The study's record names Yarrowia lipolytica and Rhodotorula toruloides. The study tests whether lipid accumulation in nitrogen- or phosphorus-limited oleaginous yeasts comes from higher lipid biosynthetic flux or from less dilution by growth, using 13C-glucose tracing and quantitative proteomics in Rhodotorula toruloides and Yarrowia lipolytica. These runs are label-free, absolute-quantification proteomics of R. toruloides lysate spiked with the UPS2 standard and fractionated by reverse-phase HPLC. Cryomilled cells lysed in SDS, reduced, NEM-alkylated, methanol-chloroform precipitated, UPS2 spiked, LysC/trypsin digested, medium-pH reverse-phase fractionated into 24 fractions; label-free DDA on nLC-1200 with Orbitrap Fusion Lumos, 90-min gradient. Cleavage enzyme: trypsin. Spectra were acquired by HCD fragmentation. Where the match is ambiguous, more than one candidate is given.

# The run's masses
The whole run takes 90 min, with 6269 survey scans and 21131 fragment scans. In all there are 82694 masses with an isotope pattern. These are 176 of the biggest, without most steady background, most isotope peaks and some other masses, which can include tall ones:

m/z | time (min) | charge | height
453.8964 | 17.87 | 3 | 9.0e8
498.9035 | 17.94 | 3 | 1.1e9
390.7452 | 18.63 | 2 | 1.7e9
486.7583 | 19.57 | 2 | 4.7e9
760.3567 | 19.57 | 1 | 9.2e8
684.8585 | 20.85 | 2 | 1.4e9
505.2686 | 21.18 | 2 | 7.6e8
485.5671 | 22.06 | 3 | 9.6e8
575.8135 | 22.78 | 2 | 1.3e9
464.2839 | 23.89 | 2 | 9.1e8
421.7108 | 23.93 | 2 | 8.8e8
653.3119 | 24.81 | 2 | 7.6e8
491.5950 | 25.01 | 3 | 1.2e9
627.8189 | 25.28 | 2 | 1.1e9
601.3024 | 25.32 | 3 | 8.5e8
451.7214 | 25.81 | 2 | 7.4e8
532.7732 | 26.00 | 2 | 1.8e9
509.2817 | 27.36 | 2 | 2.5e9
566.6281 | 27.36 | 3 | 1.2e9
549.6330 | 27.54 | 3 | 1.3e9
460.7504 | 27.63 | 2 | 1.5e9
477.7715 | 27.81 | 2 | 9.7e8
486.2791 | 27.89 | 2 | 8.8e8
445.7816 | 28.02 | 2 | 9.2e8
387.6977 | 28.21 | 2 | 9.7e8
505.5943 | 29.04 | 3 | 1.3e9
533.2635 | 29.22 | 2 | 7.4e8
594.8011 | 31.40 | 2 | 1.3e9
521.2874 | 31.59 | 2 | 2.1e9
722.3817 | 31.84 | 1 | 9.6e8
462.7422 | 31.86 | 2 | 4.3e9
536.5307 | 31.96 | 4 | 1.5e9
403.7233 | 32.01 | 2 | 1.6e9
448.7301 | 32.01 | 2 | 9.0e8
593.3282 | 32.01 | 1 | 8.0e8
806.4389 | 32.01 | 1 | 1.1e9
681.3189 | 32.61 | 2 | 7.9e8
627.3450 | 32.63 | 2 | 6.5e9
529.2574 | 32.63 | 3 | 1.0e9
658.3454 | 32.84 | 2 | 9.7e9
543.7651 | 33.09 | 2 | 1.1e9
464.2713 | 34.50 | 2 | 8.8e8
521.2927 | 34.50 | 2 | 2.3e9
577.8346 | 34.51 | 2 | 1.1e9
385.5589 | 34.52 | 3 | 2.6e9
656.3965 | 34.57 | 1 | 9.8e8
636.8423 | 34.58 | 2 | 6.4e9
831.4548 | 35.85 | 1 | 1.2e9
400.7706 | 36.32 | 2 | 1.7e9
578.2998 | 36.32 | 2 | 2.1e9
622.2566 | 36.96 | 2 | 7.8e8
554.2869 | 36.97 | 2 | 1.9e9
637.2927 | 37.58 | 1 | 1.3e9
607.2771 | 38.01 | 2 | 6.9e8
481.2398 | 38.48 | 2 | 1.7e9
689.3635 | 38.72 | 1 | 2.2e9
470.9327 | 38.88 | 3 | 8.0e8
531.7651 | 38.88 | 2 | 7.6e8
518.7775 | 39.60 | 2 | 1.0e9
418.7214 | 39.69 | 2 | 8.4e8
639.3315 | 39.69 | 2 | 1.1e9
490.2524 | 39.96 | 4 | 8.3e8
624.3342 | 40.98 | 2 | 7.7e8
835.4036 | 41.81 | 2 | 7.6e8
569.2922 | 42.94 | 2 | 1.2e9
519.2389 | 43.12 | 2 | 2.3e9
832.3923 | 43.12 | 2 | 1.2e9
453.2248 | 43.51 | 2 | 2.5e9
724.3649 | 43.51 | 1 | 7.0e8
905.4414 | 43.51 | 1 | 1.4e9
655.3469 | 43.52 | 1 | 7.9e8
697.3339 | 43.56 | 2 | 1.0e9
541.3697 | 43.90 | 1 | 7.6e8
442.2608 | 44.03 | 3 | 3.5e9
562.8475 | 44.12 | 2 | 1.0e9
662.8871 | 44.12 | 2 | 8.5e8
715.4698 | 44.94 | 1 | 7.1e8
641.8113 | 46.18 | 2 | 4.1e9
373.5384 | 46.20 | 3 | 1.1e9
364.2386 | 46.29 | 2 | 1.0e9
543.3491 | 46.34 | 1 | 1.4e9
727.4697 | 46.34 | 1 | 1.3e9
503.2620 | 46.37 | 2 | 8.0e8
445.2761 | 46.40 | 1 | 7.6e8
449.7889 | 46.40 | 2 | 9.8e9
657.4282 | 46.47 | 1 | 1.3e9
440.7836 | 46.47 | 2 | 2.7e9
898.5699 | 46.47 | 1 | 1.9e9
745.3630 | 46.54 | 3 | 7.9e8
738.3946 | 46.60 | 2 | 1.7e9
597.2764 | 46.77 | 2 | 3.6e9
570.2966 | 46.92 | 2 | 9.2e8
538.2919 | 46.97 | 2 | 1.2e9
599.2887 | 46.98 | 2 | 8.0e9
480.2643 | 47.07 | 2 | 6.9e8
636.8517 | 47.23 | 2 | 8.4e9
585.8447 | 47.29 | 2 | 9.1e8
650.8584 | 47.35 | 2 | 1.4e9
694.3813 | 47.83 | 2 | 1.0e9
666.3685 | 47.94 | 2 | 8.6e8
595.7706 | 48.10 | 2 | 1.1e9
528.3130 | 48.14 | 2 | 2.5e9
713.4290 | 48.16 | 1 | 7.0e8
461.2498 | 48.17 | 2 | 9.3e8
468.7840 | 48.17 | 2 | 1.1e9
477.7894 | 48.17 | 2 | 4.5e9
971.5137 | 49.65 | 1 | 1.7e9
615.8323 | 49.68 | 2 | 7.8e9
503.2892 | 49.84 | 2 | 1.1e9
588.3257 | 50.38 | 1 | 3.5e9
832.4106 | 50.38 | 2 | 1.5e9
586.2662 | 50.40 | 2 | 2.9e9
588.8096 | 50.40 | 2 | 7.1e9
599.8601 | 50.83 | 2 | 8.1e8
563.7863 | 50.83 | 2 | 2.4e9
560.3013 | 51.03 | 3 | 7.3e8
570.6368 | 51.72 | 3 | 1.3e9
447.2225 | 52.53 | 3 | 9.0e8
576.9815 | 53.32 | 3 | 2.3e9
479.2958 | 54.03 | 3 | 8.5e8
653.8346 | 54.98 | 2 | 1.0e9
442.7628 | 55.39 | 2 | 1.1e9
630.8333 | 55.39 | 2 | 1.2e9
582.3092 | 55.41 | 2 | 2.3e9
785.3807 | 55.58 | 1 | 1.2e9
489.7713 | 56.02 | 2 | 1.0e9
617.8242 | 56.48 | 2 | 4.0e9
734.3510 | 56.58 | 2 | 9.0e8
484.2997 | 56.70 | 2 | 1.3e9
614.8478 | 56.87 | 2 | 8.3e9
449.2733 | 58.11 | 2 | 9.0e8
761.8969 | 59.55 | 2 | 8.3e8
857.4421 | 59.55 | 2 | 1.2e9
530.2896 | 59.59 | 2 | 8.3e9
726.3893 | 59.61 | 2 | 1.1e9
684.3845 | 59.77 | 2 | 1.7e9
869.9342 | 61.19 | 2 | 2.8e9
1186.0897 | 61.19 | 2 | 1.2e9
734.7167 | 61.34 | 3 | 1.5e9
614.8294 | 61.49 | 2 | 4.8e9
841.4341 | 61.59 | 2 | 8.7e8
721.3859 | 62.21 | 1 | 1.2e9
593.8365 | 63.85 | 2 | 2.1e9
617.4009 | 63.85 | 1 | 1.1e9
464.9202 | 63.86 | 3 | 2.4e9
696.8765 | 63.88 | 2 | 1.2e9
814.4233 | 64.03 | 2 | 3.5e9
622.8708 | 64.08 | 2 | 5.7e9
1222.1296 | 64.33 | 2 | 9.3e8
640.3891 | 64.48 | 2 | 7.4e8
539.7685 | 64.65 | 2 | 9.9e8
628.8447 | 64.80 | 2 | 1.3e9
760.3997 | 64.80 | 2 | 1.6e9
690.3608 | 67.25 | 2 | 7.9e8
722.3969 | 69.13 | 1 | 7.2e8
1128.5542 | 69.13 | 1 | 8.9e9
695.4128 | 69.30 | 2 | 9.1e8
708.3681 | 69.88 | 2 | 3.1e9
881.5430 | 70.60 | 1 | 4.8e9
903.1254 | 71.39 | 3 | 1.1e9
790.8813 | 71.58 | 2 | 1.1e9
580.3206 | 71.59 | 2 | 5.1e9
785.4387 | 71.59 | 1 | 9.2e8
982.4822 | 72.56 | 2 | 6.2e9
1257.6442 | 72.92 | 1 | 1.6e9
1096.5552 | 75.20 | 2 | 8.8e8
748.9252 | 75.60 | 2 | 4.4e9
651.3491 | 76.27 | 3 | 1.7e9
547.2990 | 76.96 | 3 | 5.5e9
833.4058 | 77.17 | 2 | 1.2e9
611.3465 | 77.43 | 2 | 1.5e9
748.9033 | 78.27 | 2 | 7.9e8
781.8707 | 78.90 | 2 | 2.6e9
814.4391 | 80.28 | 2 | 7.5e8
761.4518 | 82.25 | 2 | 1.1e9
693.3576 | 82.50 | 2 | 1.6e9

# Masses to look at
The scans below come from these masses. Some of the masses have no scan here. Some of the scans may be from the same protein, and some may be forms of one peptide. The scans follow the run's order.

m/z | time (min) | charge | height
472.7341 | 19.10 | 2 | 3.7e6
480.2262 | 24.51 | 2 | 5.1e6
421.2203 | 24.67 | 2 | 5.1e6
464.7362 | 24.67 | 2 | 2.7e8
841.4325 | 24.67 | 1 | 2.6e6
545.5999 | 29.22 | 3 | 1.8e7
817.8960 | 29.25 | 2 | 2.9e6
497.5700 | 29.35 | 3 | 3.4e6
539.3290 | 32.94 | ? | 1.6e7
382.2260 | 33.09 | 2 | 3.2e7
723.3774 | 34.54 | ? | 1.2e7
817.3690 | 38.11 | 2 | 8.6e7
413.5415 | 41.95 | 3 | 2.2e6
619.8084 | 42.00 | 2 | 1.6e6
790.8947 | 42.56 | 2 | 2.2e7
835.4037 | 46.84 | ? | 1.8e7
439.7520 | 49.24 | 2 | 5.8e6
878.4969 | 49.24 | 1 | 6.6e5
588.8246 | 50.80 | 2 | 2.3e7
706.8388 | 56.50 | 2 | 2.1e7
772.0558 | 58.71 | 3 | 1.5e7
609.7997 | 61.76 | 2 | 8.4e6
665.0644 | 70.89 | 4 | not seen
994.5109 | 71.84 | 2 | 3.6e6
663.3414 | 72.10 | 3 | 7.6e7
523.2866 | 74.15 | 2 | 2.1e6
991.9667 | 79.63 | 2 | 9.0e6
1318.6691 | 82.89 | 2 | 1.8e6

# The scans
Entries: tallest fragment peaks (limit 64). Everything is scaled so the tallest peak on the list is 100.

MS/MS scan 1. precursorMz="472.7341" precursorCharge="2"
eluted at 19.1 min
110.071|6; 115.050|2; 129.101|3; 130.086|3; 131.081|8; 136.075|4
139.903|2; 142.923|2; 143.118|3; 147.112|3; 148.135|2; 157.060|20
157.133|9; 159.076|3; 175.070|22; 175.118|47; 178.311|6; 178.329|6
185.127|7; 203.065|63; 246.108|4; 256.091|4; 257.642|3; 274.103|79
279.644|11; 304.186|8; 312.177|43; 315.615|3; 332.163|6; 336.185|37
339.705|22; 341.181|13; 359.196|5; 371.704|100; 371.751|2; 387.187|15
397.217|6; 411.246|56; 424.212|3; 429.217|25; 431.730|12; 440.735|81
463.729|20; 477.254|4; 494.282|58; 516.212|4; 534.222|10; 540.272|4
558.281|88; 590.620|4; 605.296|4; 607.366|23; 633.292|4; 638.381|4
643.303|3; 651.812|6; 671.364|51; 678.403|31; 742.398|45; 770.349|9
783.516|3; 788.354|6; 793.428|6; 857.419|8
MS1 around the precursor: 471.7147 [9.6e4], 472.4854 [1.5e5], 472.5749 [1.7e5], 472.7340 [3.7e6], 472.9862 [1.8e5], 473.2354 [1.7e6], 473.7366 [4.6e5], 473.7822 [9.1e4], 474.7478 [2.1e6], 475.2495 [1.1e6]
Ion assignments: imm H at 110.07; internal-AL-CO at 157.13; a2 at 175.07; y1 at 175.12; internal-AL at 185.13; b2 at 203.07; a3 at 246.11; b3-H2O at 256.09; b3 at 274.10; y4(2+) at 279.64; y5-CH4SO(2+) at 304.19; y2 at 312.18; internal-ALM(ox) at 332.16; y5(2+) at 336.19; y6-CH4SO(2+) at 339.71; y6(2+) at 371.70; b4 at 387.19; y7-CH4SO(2+) at 397.22; y3 at 411.25; y7(2+) at 429.22; p-CH4SO(2+) at 440.74; p-H2O(2+) at 463.73; y4-CH4SO at 494.28; b5-H2O at 516.21; b5 at 534.22; y4-H2O at 540.27; y4 at 558.28; a6 at 605.30; y5-CH4SO at 607.37; b6 at 633.29; y5 at 671.36; y6-CH4SO at 678.40; y6 at 742.40; b7 at 770.35; y7-CH4SO at 793.43
Sequence: SDALM(ox)VHR 99%
From: Thioredoxin-like [2Fe-2S] ferredoxin-domain containing protein (AAT19DRAFT_13214, A0A2T0ADW8)

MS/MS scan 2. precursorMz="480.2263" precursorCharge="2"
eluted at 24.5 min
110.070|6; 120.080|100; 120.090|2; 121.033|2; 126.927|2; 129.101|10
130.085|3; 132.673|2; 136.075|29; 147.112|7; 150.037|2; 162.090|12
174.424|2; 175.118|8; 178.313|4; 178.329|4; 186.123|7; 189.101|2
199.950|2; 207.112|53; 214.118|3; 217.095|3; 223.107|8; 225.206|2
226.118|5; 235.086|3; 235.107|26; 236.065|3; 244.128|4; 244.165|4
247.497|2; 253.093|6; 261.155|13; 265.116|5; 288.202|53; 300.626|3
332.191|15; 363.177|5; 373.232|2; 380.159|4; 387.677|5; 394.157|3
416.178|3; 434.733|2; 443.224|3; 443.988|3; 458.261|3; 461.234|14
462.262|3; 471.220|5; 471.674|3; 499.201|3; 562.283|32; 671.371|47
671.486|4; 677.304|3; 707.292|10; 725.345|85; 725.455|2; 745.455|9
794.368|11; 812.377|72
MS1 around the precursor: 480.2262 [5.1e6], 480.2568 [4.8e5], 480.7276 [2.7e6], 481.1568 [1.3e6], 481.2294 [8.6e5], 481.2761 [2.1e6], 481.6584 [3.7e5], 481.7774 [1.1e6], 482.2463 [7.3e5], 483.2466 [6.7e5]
Ion assignments: imm F at 120.08; y1-H2O at 129.10; y1-NH3 at 130.09; imm Y at 136.08; y1 at 147.11; a2 at 207.11; b2-H2O at 217.10; b2 at 235.11; y2-NH3 at 244.13; y2 at 261.16; internal-YT at 265.12; y3 at 332.19; y6(2+) at 363.18; b3-H2O at 380.16; internal-YTE at 394.16; internal-TEAN at 416.18; y4-H2O at 443.22; y4 at 461.23; p-H2O(2+) at 471.22; y5 at 562.28; y6 at 725.35; y7-H2O at 794.37; y7 at 812.38
Sequence: FSYTEANK 99%
From: Cytochrome c-like domain-containing protein (AAT19DRAFT_8802, A0A061AQ74)

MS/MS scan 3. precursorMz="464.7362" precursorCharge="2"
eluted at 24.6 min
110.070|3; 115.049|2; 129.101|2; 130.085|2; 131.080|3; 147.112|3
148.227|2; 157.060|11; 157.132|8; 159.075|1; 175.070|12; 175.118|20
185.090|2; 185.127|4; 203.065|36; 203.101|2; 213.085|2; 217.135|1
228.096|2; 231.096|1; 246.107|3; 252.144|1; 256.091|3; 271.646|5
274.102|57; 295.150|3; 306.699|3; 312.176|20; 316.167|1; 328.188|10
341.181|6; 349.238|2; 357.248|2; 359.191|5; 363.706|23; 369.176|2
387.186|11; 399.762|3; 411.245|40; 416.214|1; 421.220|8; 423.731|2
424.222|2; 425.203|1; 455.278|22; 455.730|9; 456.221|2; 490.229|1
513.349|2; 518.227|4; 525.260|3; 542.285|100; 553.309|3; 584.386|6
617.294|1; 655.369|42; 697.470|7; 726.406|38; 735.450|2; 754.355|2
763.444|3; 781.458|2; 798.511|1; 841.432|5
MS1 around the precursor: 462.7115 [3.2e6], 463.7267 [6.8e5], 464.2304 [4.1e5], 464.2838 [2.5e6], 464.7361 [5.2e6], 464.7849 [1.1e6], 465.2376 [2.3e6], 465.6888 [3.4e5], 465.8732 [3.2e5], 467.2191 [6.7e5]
Relative to scan 1, this peptide measures about 16.00 Da lighter. Shared peaks include scan 1's b2, b3, b4, y1, y2 and y3. Moved by the same mass, divided by the ion's charge: that scan's b5 to 518.23, b6 to 617.29, b7 to 754.36, y4 to 542.29, y4(2+) to 271.65.
Ion assignments: imm H at 110.07; internal-AL-CO at 157.13; a2 at 175.07; y1 at 175.12; internal-AL at 185.13; b2 at 203.07; a3 at 246.11; b3-H2O at 256.09; y4(2+) at 271.65; b3 at 274.10; y2-NH3 at 295.15; y2 at 312.18; internal-ALM at 316.17; y5(2+) at 328.19; a4 at 359.19; y6(2+) at 363.71; b4-H2O at 369.18; b4 at 387.19; y3 at 411.25; y7(2+) at 421.22; p-H2O(2+) at 455.73; p-NH3(2+) at 456.22; a5 at 490.23; b5 at 518.23; y4-NH3 at 525.26; y4 at 542.29; b6 at 617.29; y5 at 655.37; y6 at 726.41; b7 at 754.36; y7 at 841.43
Sequence: SDALMVHR 99%
From: Thioredoxin-like [2Fe-2S] ferredoxin-domain containing protein (AAT19DRAFT_13214, A0A2T0ADW8)

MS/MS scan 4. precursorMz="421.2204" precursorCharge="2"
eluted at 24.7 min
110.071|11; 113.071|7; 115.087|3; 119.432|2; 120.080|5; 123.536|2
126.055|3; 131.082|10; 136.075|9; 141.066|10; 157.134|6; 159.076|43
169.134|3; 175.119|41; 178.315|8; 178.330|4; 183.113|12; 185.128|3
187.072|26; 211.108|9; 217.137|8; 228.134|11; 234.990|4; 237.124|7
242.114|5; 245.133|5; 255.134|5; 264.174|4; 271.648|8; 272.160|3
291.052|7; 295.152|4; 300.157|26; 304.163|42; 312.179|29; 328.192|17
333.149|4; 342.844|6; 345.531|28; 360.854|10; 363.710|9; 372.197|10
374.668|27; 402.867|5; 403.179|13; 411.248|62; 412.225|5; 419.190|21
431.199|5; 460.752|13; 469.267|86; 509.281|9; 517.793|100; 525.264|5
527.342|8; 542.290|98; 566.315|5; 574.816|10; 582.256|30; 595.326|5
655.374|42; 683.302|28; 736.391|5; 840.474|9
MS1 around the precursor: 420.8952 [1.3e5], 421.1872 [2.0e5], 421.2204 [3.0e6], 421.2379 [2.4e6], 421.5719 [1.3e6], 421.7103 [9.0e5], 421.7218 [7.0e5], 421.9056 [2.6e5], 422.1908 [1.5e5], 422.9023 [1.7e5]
Against scan 3, this peptide measures about 87.03 Da lighter. The two peak together, so the shorter may have broken off the longer in the ion source. Shared peaks include scan 3's y1, y2, y3, y4, y4(2+), y5, y5(2+) and y6(2+). Moved by the same mass: scan 3's b3 to 187.07 (b2 here), b4 to 300.16 (b3 here), b5 to 431.20 (b4 here).
Ion assignments: imm H at 110.07; internal-AL-CO at 157.13; a2 at 159.08; y1 at 175.12; internal-AL at 185.13; b2 at 187.07; internal-LM-CO at 217.14; internal-LM at 245.13; y4(2+) at 271.65; a3 at 272.16; y2-NH3 at 295.15; b3 at 300.16; y2 at 312.18; y5(2+) at 328.19; y6(2+) at 363.71; y3 at 411.25; b4 at 431.20; y4-NH3 at 525.26; y4 at 542.29; y5 at 655.37
Sequence: DALMVHR 99%
From: Thioredoxin-like [2Fe-2S] ferredoxin-domain containing protein (AAT19DRAFT_13214, A0A2T0ADW8)

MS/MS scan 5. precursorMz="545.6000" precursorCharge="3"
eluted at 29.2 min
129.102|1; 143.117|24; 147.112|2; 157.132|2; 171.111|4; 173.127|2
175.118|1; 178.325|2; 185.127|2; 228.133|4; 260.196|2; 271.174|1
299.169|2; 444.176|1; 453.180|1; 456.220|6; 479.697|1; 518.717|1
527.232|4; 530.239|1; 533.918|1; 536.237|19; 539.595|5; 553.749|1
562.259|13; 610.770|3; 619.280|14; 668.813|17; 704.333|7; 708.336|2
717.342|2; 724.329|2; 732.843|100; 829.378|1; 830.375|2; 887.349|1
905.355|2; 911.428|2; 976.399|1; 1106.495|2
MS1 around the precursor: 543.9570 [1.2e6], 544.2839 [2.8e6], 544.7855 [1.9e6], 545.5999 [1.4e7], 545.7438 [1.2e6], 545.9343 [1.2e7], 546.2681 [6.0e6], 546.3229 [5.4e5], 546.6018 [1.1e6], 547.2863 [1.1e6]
Ion assignments: a2 at 143.12; b2 at 171.11; y1 at 175.12; b3 at 228.13; a4 at 271.17; b4 at 299.17; y7(2+) at 456.22; p-H2O(3+) at 539.60; y9-NH3(2+) at 553.75; y9(2+) at 562.26; y10-NH3(2+) at 610.77; y10(2+) at 619.28; y11(2+) at 668.81; y12(2+) at 704.33; y13-NH3(2+) at 724.33; y13(2+) at 732.84; y7 at 911.43; y9-NH3 at 1106.50
Sequence: GIGAVNPDSSNEYRR 99%
From: tRNA (guanine(37)-N1)-methyltransferase (FGENESH: predicted gene_9.475, A0A0K3CK22)

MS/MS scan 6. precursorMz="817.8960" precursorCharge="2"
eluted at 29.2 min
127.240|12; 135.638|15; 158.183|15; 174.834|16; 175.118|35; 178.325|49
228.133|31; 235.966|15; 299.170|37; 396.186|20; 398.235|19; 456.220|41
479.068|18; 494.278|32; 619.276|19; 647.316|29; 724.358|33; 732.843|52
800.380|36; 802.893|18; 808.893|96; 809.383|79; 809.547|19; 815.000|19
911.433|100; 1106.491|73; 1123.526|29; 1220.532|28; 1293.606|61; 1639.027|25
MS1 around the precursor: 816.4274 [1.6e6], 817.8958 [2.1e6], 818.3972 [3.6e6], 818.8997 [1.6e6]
The same neutral mass as scan 5, in a different charge state and at about the same time. Recurring here: scan 5's b3, b4, y1, y7, y7(2+), y10(2+) and y13(2+).
Ion assignments: y1 at 175.12; b3 at 228.13; b4 at 299.17; b5 at 398.24; y7(2+) at 456.22; y3 at 494.28; y10(2+) at 619.28; b8 at 724.36; y13(2+) at 732.84; p-H2O(2+) at 808.89; p-NH3(2+) at 809.38; y7 at 911.43; y9-NH3 at 1106.49; y9 at 1123.53; y10-NH3 at 1220.53
Sequence: GIGAVNPDSSNEYRR 99%
From: tRNA (guanine(37)-N1)-methyltransferase (FGENESH: predicted gene_9.475, A0A0K3CK22)

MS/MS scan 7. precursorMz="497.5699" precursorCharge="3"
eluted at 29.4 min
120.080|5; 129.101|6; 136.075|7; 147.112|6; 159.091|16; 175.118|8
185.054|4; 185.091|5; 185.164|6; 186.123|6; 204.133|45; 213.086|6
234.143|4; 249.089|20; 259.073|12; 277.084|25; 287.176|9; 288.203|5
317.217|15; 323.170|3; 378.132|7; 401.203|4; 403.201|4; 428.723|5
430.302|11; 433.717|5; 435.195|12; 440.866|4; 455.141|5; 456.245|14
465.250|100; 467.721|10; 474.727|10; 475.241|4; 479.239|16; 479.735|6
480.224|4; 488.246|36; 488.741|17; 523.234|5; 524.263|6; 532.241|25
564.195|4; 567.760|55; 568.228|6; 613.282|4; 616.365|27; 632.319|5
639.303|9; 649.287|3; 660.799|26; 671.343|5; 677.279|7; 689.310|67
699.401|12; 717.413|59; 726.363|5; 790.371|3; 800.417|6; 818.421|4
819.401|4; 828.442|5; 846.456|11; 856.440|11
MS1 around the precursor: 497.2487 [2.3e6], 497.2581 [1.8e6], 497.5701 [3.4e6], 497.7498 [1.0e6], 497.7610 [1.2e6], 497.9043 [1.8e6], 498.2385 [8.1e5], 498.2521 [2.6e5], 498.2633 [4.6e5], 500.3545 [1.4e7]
Ion assignments: imm W at 159.09; y1 at 175.12; y8(2+) at 403.20; y12(3+) at 440.87; y9(2+) at 467.72; y10-H2O(2+) at 523.23; y10(2+) at 532.24; y11(2+) at 567.76; y12(2+) at 660.80; y13(2+) at 689.31
Sequence: LGWAEESGSEGGRR 99%
From: Salivary gland secretion 1 (AAT19DRAFT_10763, A0A2S9ZXW8)

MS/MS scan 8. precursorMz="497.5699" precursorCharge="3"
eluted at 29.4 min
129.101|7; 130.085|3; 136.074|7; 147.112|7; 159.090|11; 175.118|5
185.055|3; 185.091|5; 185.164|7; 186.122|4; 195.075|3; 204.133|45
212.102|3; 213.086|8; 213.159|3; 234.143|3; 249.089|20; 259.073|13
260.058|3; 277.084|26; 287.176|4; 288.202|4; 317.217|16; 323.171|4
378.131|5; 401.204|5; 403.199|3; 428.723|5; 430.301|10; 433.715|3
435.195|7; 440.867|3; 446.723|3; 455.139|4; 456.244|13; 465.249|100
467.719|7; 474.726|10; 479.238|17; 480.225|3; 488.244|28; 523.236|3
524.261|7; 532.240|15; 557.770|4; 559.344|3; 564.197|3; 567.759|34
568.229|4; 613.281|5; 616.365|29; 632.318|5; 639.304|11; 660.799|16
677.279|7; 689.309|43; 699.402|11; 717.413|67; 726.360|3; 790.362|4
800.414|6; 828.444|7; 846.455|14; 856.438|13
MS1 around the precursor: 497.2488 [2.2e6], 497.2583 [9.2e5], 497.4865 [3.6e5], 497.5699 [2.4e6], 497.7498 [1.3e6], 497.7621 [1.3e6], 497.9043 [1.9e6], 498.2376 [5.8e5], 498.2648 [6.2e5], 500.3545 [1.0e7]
The same precursor as scan 7 and at about the same time. The peaks in common include that scan's y1, y8(2+), y9(2+), y10(2+), y11(2+), y12(2+), y12(3+) and y13(2+).
Ion assignments: imm W at 159.09; y1 at 175.12; y8(2+) at 403.20; y12(3+) at 440.87; y9(2+) at 467.72; y10-H2O(2+) at 523.24; y10(2+) at 532.24; y11(2+) at 567.76; y12(2+) at 660.80; y13(2+) at 689.31
Sequence: LGWAEESGSEGGRR 99%
From: Salivary gland secretion 1 (AAT19DRAFT_10763, A0A2S9ZXW8)

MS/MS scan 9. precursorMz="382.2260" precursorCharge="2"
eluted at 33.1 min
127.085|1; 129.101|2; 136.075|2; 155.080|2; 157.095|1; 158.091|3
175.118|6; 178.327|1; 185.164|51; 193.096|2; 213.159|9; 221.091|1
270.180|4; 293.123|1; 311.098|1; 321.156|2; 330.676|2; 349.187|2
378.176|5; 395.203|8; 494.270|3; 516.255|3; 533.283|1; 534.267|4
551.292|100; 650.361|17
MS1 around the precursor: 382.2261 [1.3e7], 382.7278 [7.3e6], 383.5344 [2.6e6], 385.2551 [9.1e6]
Ion assignments: internal-VG-CO at 129.10; imm Y at 136.08; internal-VG at 157.10; y1-NH3 at 158.09; y1 at 175.12; a2 at 185.16; internal-GY-CO at 193.10; b2 at 213.16; internal-GY at 221.09; b3 at 270.18; y2-NH3 at 321.16; y3-NH3 at 378.18; y3 at 395.20; y4 at 494.27; y5-NH3 at 534.27; y5 at 551.29; y6 at 650.36
Sequence: LVGVGYR 99%
From: Putative ribosomal protein L6 (FGENESH: predicted gene_13.170, A0A0K3CLE7)

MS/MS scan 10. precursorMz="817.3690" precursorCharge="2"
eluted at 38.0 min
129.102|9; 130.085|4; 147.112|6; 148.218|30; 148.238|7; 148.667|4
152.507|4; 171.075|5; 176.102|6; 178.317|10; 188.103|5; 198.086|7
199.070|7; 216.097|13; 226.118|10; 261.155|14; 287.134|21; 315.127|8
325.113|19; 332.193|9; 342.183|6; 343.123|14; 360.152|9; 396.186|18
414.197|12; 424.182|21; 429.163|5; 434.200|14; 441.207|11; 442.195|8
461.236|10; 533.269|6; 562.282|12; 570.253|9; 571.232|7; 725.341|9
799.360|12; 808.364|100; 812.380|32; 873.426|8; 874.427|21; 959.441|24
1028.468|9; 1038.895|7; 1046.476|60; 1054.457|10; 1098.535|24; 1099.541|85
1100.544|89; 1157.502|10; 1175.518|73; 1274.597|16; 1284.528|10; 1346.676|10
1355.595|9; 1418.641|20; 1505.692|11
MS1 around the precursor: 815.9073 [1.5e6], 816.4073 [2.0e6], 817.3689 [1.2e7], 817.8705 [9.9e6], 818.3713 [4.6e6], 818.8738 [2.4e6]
Relative to scan 2, the neutral mass is about 674.29 Da heavier. Shared peaks include scan 2's y1, y2, y3, y4, y5, y6 and y7.
Ion assignments: y1-H2O at 129.10; y1-NH3 at 130.09; y1 at 147.11; a2 at 188.10; b2-H2O at 198.09; b2-NH3 at 199.07; b2 at 216.10; y2 at 261.16; internal-EAN at 315.13; y3 at 332.19; b4-NH3 at 343.12; b4 at 360.15; b5-H2O at 441.21; b5-NH3 at 442.20; y4 at 461.24; y5 at 562.28; b6-H2O at 570.25; b6-NH3 at 571.23; y6 at 725.34; p-H2O(2+) at 808.36; y7 at 812.38; y8 at 959.44; y9-H2O at 1028.47; y9 at 1046.48; b10-H2O at 1054.46; y10-H2O at 1157.50; y10 at 1175.52; y11 at 1274.60; b12-H2O at 1284.53; b13-H2O at 1355.60; y13 at 1418.64; y14 at 1505.69
Sequence: QSGSVESFSYTEANK 99%
From: Cytochrome c-like domain-containing protein (AAT19DRAFT_8802, A0A061AQ74)

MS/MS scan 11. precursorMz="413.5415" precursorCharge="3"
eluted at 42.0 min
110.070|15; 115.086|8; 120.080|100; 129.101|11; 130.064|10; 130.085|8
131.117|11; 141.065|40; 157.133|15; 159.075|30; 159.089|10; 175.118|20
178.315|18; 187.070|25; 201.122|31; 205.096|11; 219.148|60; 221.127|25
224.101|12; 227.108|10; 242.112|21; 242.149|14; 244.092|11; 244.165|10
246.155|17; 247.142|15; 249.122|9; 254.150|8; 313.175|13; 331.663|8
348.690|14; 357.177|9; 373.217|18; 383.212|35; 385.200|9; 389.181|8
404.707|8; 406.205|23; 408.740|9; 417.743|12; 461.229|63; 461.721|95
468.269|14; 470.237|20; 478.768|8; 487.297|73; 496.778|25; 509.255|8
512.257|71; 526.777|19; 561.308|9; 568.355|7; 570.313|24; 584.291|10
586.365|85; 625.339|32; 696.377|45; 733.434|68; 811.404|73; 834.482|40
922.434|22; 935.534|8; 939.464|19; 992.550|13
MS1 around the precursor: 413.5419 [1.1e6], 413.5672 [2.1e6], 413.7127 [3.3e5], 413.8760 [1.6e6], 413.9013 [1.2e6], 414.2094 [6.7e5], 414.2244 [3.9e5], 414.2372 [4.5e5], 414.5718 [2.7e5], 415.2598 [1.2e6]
Ion assignments: imm H at 110.07; a2 at 159.08; y1 at 175.12; b2 at 187.07; internal-LQ at 242.15; internal-QD at 244.09; y2 at 246.16; y5(2+) at 313.18; y6(2+) at 348.69; internal-DLQ at 357.18; y3 at 383.21; y7(2+) at 406.21; y8-H2O(2+) at 461.23; y8-NH3(2+) at 461.72; y8(2+) at 470.24; y4 at 512.26; y9(2+) at 526.78; y10(2+) at 584.29; y5 at 625.34; y6 at 696.38; y7 at 811.40; y8-NH3 at 922.43; y8 at 939.46
Sequence: ADLQDAIEHAR 99%
From: Chloride channel protein (FGENESH: predicted gene_1.334, A0A0K3C6I8)
Probably mixed in: VFGTTFVSRPK, 3+, precursor 413.57. Ions: y2 at 244.17; b2 at 247.14; y4 at 487.30; y5 at 586.37; y6 at 733.43; y7 at 834.48; y8 at 935.53; y9 at 992.55

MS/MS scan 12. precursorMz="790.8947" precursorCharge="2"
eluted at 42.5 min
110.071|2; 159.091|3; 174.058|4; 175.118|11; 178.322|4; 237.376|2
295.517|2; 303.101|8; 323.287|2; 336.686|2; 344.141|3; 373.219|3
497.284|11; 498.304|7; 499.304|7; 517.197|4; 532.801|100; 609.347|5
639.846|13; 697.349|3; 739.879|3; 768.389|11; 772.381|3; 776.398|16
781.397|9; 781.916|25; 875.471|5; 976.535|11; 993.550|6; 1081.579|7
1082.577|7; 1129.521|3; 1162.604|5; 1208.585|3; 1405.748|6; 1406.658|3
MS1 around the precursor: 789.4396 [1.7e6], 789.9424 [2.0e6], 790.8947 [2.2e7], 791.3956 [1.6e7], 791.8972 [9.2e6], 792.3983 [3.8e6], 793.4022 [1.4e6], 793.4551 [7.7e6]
Ion assignments: b1 at 174.06; y1 at 175.12; b2 at 303.10; y3 at 373.22; y9(2+) at 497.28; b4 at 517.20; y10(2+) at 532.80; y5-NH3 at 609.35; y12(2+) at 639.85; y9-NH3 at 976.54; y9 at 993.55; y11-NH3 at 1162.60; b11 at 1208.59; b13 at 1406.66
Sequence: (ac)-MEVDAPAAQPRPTR 90%
From: 26S proteasome subunit RPN7-domain containing protein (FGENESH: predicted gene_17.28, A0A0K3CNX9)

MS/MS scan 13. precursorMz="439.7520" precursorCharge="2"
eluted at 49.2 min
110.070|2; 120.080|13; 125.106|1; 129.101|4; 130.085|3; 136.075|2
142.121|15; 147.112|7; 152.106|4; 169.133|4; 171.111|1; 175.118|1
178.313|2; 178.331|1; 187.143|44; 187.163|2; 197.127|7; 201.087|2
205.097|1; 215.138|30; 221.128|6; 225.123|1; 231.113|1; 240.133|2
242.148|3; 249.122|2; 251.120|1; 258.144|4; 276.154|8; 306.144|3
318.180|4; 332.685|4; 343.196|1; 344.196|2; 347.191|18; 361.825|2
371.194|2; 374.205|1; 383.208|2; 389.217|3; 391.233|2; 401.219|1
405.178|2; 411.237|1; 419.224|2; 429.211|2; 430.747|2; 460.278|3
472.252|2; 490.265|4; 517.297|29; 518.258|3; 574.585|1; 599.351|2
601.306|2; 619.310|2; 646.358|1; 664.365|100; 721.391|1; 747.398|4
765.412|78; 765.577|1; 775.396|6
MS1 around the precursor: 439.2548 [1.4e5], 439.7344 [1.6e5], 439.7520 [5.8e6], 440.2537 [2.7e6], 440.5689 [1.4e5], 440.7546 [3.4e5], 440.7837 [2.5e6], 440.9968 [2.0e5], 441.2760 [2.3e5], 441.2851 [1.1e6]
Ion assignments: imm F at 120.08; y1-H2O at 129.10; y1-NH3 at 130.09; y1 at 147.11; internal-GI at 171.11; a2 at 187.14; b2-H2O at 197.13; internal-AE at 201.09; internal-FG at 205.10; b2 at 215.14; internal-TF-CO at 221.13; internal-TF-H2O at 231.11; internal-GIA at 242.15; internal-TF at 249.12; y2-H2O at 258.14; y2 at 276.15; internal-TFG at 306.14; internal-FGI at 318.18; y6(2+) at 332.69; b3-H2O at 344.20; y3 at 347.19; internal-GIAE at 371.19; y7-H2O(2+) at 374.21; y7(2+) at 383.21; internal-FGIA at 389.22; a4 at 391.23; b4-H2O at 401.22; b4 at 419.22; p-H2O(2+) at 430.75; y4 at 460.28; y5 at 517.30; y6-H2O at 646.36; y6 at 664.37; y7-H2O at 747.40; y7 at 765.41
Sequence: ITFGIAEK 99%
From: Dolichyl-diphosphooligosaccharide--protein glycosyltransferase subunit 1 (FGENESH: predicted gene_3.69, A0A0K3CAT3)

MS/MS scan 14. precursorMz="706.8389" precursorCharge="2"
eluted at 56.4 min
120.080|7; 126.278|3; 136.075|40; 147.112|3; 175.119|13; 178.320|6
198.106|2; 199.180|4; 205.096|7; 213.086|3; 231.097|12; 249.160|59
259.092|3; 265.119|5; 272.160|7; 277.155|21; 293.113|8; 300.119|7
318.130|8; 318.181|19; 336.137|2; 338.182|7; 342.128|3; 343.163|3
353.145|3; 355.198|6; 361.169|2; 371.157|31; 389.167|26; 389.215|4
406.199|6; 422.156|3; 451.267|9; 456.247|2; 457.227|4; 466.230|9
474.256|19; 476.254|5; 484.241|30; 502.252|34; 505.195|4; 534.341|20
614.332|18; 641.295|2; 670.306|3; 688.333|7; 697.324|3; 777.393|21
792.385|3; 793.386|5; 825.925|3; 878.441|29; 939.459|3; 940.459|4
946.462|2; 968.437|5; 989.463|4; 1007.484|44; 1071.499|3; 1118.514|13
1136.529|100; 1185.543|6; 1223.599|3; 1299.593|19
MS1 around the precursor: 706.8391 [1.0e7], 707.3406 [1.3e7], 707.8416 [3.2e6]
Ion assignments: imm Y at 136.08; y1 at 175.12; internal-ET-H2O at 213.09; internal-ET at 231.10; a2 at 249.16; internal-EE at 259.09; internal-TY at 265.12; b2 at 277.16; internal-YE at 293.11; y2 at 338.18; b3 at 406.20; internal-YEE at 422.16; y3 at 451.27; y4 at 614.33; y9-H2O(2+) at 641.30; y5 at 777.39; y6 at 878.44; y7 at 1007.48; y8-H2O at 1118.51; y8 at 1136.53; y9 at 1299.59
Sequence: LYEETYYLYR 99%
From: 26S proteasome subunit RPN7-domain containing protein (FGENESH: predicted gene_17.28, A0A0K3CNX9)

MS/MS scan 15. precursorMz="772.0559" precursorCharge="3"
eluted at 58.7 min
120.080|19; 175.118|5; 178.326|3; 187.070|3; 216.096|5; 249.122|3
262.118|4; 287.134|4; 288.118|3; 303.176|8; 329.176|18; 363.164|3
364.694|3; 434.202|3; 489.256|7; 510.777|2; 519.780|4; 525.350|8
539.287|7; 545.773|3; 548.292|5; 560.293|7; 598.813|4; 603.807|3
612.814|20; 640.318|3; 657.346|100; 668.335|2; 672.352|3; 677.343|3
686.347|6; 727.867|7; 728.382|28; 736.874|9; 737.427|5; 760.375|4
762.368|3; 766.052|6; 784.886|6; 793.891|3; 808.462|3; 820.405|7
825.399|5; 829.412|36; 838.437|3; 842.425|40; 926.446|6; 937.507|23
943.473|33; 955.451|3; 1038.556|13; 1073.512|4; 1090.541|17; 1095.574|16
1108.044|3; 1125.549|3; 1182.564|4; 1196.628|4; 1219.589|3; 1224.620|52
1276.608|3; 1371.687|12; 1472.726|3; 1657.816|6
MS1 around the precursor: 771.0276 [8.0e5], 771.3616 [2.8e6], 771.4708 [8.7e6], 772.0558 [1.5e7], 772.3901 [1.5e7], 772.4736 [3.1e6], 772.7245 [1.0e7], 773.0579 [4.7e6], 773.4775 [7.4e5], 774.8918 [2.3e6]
Ion assignments: imm F at 120.08; y1 at 175.12; internal-DA at 187.07; internal-TN at 216.10; internal-FT at 249.12; internal-TNA at 287.13; internal-ETG at 288.12; y2 at 303.18; y5(2+) at 329.18; internal-FTN at 363.16; y6(2+) at 364.69; internal-FTNA at 434.20; y3 at 489.26; b10-H2O(2+) at 510.78; b10(2+) at 519.78; b5 at 525.35; b11-H2O(2+) at 539.29; y9(2+) at 545.77; b11(2+) at 548.29; y4 at 560.29; b12-H2O(2+) at 603.81; b12(2+) at 612.81; y5-NH3 at 640.32; y5 at 657.35; b13-H2O(2+) at 677.34; b13(2+) at 686.35; b14-H2O(2+) at 727.87; y6 at 728.38; b14(2+) at 736.87; b7 at 737.43; p-H2O(3+) at 766.05; b15-H2O(2+) at 784.89; b15(2+) at 793.89; b8 at 808.46; b16-H2O(2+) at 820.41; y7-NH3 at 825.40; b16(2+) at 829.41; y7 at 842.43; y8-NH3 at 926.45; b9 at 937.51; y8 at 943.47; b10 at 1038.56; y9-NH3 at 1073.51; y9 at 1090.54; b11 at 1095.57; y20(2+) at 1108.04; a12 at 1196.63; y10 at 1219.59; b12 at 1224.62; y11 at 1276.61; b13 at 1371.69; b14 at 1472.73; b16 at 1657.82
Sequence: VGIVRPDAETGEFTNAPAWQR 99%
From: RHTO0S08e00166g1_1 (RHTO0S_08e00166g, A0A061B8W7)

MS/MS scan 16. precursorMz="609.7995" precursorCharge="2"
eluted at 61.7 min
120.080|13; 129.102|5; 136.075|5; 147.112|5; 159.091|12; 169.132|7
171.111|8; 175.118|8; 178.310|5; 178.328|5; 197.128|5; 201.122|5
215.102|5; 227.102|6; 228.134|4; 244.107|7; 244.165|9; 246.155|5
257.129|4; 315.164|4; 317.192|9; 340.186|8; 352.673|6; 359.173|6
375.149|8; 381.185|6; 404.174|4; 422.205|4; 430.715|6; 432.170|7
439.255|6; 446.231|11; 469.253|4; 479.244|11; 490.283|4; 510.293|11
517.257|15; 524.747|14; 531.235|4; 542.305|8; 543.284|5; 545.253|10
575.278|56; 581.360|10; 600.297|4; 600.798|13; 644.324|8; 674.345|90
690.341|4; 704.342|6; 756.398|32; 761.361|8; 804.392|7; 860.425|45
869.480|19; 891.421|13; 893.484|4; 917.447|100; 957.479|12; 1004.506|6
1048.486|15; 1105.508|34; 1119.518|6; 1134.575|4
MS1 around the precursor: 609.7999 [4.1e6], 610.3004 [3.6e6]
Ion assignments: imm W at 159.09; b2 at 171.11; y1 at 175.12; internal-GW at 244.11; y2 at 246.16; y3 at 317.19; b4 at 359.17; internal-MGW at 375.15; y7-NH3(2+) at 422.21; y7(2+) at 430.72; internal-GMGW at 432.17; y4 at 446.23; a5 at 517.26; y9(2+) at 524.75; b5 at 545.25; y5 at 575.28; p-H2O(2+) at 600.80; b6 at 644.32; y6 at 674.35; y7 at 860.43; y8 at 917.45; y9 at 1048.49; y10 at 1105.51
Sequence: LGMGWVEEAAR 99%
From: TPR-like protein (FGENESH: predicted gene_1.98, A0A0K3C6G1)
Probably mixed in: RTGNIVDIPVGPDM(ox)LGR, 3+, precursor 609.32. Ions: b5 at 542.31; y6 at 704.34; b7 at 756.40; y7 at 761.36; b8 at 869.48; y9 at 957.48

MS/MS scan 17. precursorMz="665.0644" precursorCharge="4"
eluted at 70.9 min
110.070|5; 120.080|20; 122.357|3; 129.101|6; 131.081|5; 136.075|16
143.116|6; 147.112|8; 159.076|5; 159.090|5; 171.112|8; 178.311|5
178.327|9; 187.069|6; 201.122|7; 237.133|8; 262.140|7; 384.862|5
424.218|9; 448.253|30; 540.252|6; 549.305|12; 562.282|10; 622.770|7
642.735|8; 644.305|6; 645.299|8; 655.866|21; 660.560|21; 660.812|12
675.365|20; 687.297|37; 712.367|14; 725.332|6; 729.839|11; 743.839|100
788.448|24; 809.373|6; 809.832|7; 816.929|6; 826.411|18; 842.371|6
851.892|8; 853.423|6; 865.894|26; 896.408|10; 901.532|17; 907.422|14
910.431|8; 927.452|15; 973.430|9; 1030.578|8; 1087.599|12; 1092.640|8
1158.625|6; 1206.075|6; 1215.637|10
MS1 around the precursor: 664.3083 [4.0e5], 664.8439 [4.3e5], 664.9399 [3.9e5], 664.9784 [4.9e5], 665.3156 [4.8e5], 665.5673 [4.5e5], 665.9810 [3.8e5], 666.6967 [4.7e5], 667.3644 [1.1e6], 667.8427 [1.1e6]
Ion assignments: imm H at 110.07; imm F at 120.08; y1-H2O at 129.10; a2 at 131.08; imm Y at 136.08; y1 at 147.11; b2 at 159.08; internal-HV at 237.13; y4 at 448.25; y5 at 549.31; b12(2+) at 622.77; b6 at 645.30; p-H2O(4+) at 660.56; p-NH3(4+) at 660.81; b13(2+) at 687.30; y6 at 712.37; b14(2+) at 743.84; y7-NH3 at 809.37; y7 at 826.41; b16(2+) at 865.89; b17-H2O(2+) at 907.42; y8-NH3 at 910.43; y8 at 927.45; b18(2+) at 973.43
Sequence: SAYSHVGSNGHFELPFTNYTPGFK 90%
From: CCR4-Not complex 3'-5'-exoribonuclease subunit Ccr4 (Rt10032_c03g1422, A0A511KBR4)

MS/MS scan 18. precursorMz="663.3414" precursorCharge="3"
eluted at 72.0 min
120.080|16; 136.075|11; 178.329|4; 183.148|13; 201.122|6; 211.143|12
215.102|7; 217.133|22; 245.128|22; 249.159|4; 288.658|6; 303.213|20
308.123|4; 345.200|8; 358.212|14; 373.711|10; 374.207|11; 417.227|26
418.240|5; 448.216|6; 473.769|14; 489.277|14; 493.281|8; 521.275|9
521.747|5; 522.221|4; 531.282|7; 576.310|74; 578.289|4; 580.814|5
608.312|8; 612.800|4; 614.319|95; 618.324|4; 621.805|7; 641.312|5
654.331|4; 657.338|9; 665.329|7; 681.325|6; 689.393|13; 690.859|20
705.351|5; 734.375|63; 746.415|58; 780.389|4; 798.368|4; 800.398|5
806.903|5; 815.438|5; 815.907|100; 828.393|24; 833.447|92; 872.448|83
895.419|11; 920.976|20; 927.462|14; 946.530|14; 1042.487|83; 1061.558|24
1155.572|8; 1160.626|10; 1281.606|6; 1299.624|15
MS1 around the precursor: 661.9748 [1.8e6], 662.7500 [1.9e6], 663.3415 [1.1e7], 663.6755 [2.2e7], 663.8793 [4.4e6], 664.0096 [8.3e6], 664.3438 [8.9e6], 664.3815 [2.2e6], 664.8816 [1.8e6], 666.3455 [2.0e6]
Ion assignments: imm F at 120.08; imm Y at 136.08; internal-PL-CO at 183.15; internal-IS at 201.12; internal-PL at 211.14; internal-VD at 215.10; a2 at 217.13; b2 at 245.13; y5(2+) at 288.66; y2 at 303.21; internal-YSG at 308.12; y6(2+) at 345.20; b3 at 358.21; y7(2+) at 373.71; internal-PLY at 374.21; y8(2+) at 417.23; y3 at 418.24; y9(2+) at 473.77; y4 at 489.28; a4 at 493.28; b4 at 521.28; y10(2+) at 531.28; y5 at 576.31; y11(2+) at 580.81; b5 at 608.31; y17(3+) at 614.32; p-H2O(3+) at 657.34; b6 at 665.33; internal-PLYSGY at 681.33; y6 at 689.39; y13(2+) at 690.86; y14(2+) at 734.38; y7 at 746.42; a7 at 800.40; y15-H2O(2+) at 806.90; y8-H2O at 815.44; y15(2+) at 815.91; b7 at 828.39; y8 at 833.45; y16(2+) at 872.45; y17(2+) at 920.98; b8 at 927.46; y9 at 946.53; b9 at 1042.49; y10 at 1061.56; b10 at 1155.57; y11 at 1160.63; b12-H2O at 1281.61; b12 at 1299.62
Sequence: FPLYSGYVDISGISADRK 99%
From: BY PROTMAP: gi|472583157|gb|EMS20811.1| subtilisin-like protease [Rhodosporidium toruloides NP11] gi|647397380|emb|CDR40356.1| RHTO0S05e02190g1_1 [Rhodosporidium toruloides] (FGENESH: predicted gene_6.449, A0A0K3CKB9)

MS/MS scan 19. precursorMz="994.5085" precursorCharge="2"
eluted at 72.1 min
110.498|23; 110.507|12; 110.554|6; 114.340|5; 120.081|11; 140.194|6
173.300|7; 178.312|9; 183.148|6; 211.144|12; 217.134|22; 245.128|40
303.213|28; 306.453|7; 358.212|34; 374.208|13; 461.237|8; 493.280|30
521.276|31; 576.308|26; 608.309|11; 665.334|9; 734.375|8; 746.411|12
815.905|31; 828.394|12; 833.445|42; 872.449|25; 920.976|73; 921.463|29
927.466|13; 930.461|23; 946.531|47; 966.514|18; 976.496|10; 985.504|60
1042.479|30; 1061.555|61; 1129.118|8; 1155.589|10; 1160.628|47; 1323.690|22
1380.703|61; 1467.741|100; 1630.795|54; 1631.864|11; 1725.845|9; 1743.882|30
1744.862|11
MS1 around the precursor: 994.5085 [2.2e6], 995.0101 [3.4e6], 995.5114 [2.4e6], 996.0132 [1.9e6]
The same neutral mass as scan 18, at another charge and at about the same time. Recurring here: that scan's y8, y9, y10, y11, y14(2+), y15(2+), y16(2+) and y17(2+).
Ion assignments: imm F at 120.08; internal-PL-CO at 183.15; internal-PL at 211.14; a2 at 217.13; b2 at 245.13; y2 at 303.21; b3 at 358.21; internal-PLY at 374.21; internal-PLYS at 461.24; a4 at 493.28; b4 at 521.28; y5 at 576.31; b5 at 608.31; b6 at 665.33; y14(2+) at 734.38; y7 at 746.41; y15(2+) at 815.91; b7 at 828.39; y8 at 833.45; y16(2+) at 872.45; y17(2+) at 920.98; b17(2+) at 921.46; b8 at 927.47; y9 at 946.53; p-H2O(2+) at 985.50; b9 at 1042.48; y10 at 1061.56; y11 at 1160.63; y12 at 1323.69; y13 at 1380.70; y14 at 1467.74; y15 at 1630.80; y16 at 1743.88
Sequence: FPLYSGYVDISGISADRK 99%
From: BY PROTMAP: gi|472583157|gb|EMS20811.1| subtilisin-like protease [Rhodosporidium toruloides NP11] gi|647397380|emb|CDR40356.1| RHTO0S05e02190g1_1 [Rhodosporidium toruloides] (FGENESH: predicted gene_6.449, A0A0K3CKB9)

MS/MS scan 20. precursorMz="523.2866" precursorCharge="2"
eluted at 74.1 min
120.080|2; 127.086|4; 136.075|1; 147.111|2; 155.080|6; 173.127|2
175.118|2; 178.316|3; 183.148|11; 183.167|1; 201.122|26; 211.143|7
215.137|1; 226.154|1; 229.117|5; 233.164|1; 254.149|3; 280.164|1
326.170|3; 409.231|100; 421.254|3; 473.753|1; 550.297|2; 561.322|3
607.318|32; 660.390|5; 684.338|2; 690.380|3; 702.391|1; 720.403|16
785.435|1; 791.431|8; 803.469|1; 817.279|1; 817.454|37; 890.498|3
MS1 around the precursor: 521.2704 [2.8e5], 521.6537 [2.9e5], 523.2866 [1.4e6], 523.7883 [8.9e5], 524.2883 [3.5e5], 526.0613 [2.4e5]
Ion assignments: imm F at 120.08; y1 at 175.12; internal-LP-CO at 183.15; a2 at 201.12; internal-LP at 211.14; b2 at 229.12; b3 at 326.17; y7(2+) at 409.23; y3 at 421.25; y4 at 550.30; y5 at 607.32; y6-H2O at 702.39; y6 at 720.40; y7 at 817.45
Sequence: DLPLGEFVR 99%
From: Dolichyl-diphosphooligosaccharide--protein glycosyltransferase subunit 1 (FGENESH: predicted gene_3.69, A0A0K3CAT3)

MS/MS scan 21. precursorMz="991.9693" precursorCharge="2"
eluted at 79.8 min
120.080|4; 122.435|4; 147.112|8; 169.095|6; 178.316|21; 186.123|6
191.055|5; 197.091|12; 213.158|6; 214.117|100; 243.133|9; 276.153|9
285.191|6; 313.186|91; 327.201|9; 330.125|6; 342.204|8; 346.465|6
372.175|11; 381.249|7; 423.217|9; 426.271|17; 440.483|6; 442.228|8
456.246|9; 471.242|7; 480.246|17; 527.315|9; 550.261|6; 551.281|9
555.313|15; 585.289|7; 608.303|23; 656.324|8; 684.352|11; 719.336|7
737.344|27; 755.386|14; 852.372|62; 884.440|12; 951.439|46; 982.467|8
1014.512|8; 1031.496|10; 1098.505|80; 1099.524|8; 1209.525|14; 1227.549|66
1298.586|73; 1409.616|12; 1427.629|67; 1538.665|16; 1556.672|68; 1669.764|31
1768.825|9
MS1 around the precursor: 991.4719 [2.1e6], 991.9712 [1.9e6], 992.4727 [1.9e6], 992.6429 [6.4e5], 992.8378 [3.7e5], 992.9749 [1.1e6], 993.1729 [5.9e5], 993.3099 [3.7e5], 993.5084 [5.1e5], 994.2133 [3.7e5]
Ion assignments: imm F at 120.08; y1 at 147.11; a2 at 186.12; b2-NH3 at 197.09; internal-VL at 213.16; b2 at 214.12; internal-LE at 243.13; y2 at 276.15; a3 at 285.19; b3 at 313.19; internal-NVL at 327.20; internal-VLE at 342.20; internal-LEE at 372.18; y3 at 423.22; b4 at 426.27; internal-NVLE at 456.25; internal-VLEE at 471.24; y4 at 480.25; a5 at 527.32; y5 at 551.28; b5 at 555.31; y6 at 608.30; b6 at 684.35; y7-H2O at 719.34; y7 at 737.34; b7 at 755.39; y8 at 852.37; b8 at 884.44; y9 at 951.44; p-H2O(2+) at 982.47; b9 at 1031.50; y10 at 1098.51; y11-H2O at 1209.53; y11 at 1227.55; y12 at 1298.59; y13-H2O at 1409.62; y13 at 1427.63; y14-H2O at 1538.67; y14 at 1556.67; y15 at 1669.76; y16 at 1768.83
Sequence: VNVLEEAEFVDEGAGFEK picked at isotope +1 99%
From: ATPase (AAT19DRAFT_16433, A0A2T0A3B3)

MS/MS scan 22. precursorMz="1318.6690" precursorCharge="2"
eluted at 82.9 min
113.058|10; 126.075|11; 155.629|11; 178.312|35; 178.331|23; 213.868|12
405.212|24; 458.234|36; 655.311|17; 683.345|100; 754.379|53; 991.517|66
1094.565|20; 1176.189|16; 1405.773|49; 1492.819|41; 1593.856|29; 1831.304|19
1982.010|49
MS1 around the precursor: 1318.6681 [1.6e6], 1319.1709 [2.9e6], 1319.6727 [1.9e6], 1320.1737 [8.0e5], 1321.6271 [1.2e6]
Ion assignments: b4 at 405.21; y4 at 458.23; b6 at 655.31; y6 at 683.35; y7 at 754.38; y18(2+) at 991.52; y13 at 1405.77; y14 at 1492.82; y15 at 1593.86; y18 at 1982.01
Sequence: ASFVYSPQYTSPTLNLLAPQPGER 90%
From: Cyclopropane-fatty-acyl-phospholipid synthase (FGENESH: predicted gene_4.199, A0A0K3CDA0)

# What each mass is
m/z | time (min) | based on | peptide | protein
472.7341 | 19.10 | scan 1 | SDALM(ox)VHR | Thioredoxin-like [2Fe-2S] ferredoxin-domain containing protein (A0A2T0ADW8)
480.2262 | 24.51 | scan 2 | FSYTEANK | Cytochrome c-like domain-containing protein (A0A061AQ74)
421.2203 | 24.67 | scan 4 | DALMVHR | Thioredoxin-like [2Fe-2S] ferredoxin-domain containing protein (A0A2T0ADW8)
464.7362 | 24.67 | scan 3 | SDALMVHR | Thioredoxin-like [2Fe-2S] ferredoxin-domain containing protein (A0A2T0ADW8)
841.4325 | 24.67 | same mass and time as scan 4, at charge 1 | DALMVHR | Thioredoxin-like [2Fe-2S] ferredoxin-domain containing protein (A0A2T0ADW8)
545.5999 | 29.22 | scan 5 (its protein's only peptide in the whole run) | GIGAVNPDSSNEYRR | tRNA (guanine(37)-N1)-methyltransferase (A0A0K3CK22) (rests on one peptide)
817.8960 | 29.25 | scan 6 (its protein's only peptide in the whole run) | GIGAVNPDSSNEYRR | tRNA (guanine(37)-N1)-methyltransferase (A0A0K3CK22) (rests on one peptide)
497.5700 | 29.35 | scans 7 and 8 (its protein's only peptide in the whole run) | LGWAEESGSEGGRR | Salivary gland secretion 1 (A0A2S9ZXW8) (rests on one peptide)
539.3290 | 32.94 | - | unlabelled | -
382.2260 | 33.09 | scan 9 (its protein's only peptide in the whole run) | LVGVGYR | Putative ribosomal protein L6 (A0A0K3CLE7) (rests on one peptide)
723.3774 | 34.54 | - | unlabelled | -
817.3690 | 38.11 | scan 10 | QSGSVESFSYTEANK | Cytochrome c-like domain-containing protein (A0A061AQ74)
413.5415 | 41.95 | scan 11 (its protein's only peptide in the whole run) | ADLQDAIEHAR | Chloride channel protein (A0A0K3C6I8) (rests on one peptide)
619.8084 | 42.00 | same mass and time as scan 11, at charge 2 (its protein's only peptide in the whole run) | ADLQDAIEHAR | Chloride channel protein (A0A0K3C6I8) (rests on one peptide)
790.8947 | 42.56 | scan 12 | (ac)-MEVDAPAAQPRPTR | 26S proteasome subunit RPN7-domain containing protein (A0A0K3CNX9)
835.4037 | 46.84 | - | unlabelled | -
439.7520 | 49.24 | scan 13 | ITFGIAEK | Dolichyl-diphosphooligosaccharide--protein glycosyltransferase subunit 1 (A0A0K3CAT3)
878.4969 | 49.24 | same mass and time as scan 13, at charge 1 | ITFGIAEK | Dolichyl-diphosphooligosaccharide--protein glycosyltransferase subunit 1 (A0A0K3CAT3)
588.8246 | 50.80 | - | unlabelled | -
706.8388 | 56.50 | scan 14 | LYEETYYLYR | 26S proteasome subunit RPN7-domain containing protein (A0A0K3CNX9)
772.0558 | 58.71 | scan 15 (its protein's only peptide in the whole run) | VGIVRPDAETGEFTNAPAWQR | RHTO0S08e00166g1_1 (A0A061B8W7) (rests on one peptide)
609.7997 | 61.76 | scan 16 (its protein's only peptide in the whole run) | LGMGWVEEAAR | TPR-like protein (A0A0K3C6G1) (rests on one peptide)
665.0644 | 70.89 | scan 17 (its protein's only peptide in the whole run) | SAYSHVGSNGHFELPFTNYTPGFK | CCR4-Not complex 3'-5'-exoribonuclease subunit Ccr4 (A0A511KBR4) (rests on one peptide)
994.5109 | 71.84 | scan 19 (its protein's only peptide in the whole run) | FPLYSGYVDISGISADRK | BY PROTMAP: gi|472583157|gb|EMS20811.1| subtilisin-like protease [Rhodosporidium toruloides NP11] gi|647397380|emb|CDR40356.1| RHTO0S05e02190g1_1 [Rhodosporidium toruloides] (A0A0K3CKB9) (rests on one peptide)
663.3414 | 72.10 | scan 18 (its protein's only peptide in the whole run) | FPLYSGYVDISGISADRK | BY PROTMAP: gi|472583157|gb|EMS20811.1| subtilisin-like protease [Rhodosporidium toruloides NP11] gi|647397380|emb|CDR40356.1| RHTO0S05e02190g1_1 [Rhodosporidium toruloides] (A0A0K3CKB9) (rests on one peptide)
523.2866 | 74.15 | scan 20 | DLPLGEFVR | Dolichyl-diphosphooligosaccharide--protein glycosyltransferase subunit 1 (A0A0K3CAT3)
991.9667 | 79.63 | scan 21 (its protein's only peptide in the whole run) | VNVLEEAEFVDEGAGFEK picked at isotope +1 | ATPase (A0A2T0A3B3) (rests on one peptide)
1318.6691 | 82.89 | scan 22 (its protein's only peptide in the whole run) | ASFVYSPQYTSPTLNLLAPQPGER | Cyclopropane-fatty-acyl-phospholipid synthase (A0A0K3CDA0) (rests on one peptide)

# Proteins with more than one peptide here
- Scans 1, 3 and 4: 2 peptides of Thioredoxin-like [2Fe-2S] ferredoxin-domain containing protein (AAT19DRAFT_13214, A0A2T0ADW8). These scans cover residues 23-30 of its 241 residues.
- Scans 2 and 10: 2 peptides of Cytochrome c-like domain-containing protein (AAT19DRAFT_8802, A0A061AQ74). These scans cover residues 44-58 of its 108 residues.
- Scans 12 and 14: 2 peptides of 26S proteasome subunit RPN7-domain containing protein (FGENESH: predicted gene_17.28, A0A0K3CNX9). These scans cover residues 1-14 and 75-84 of its 508 residues.
- Scans 13 and 20: 2 peptides of Dolichyl-diphosphooligosaccharide--protein glycosyltransferase subunit 1 (FGENESH: predicted gene_3.69, A0A0K3CAT3). These scans cover residues 364-372 and 508-515 of its 515 residues.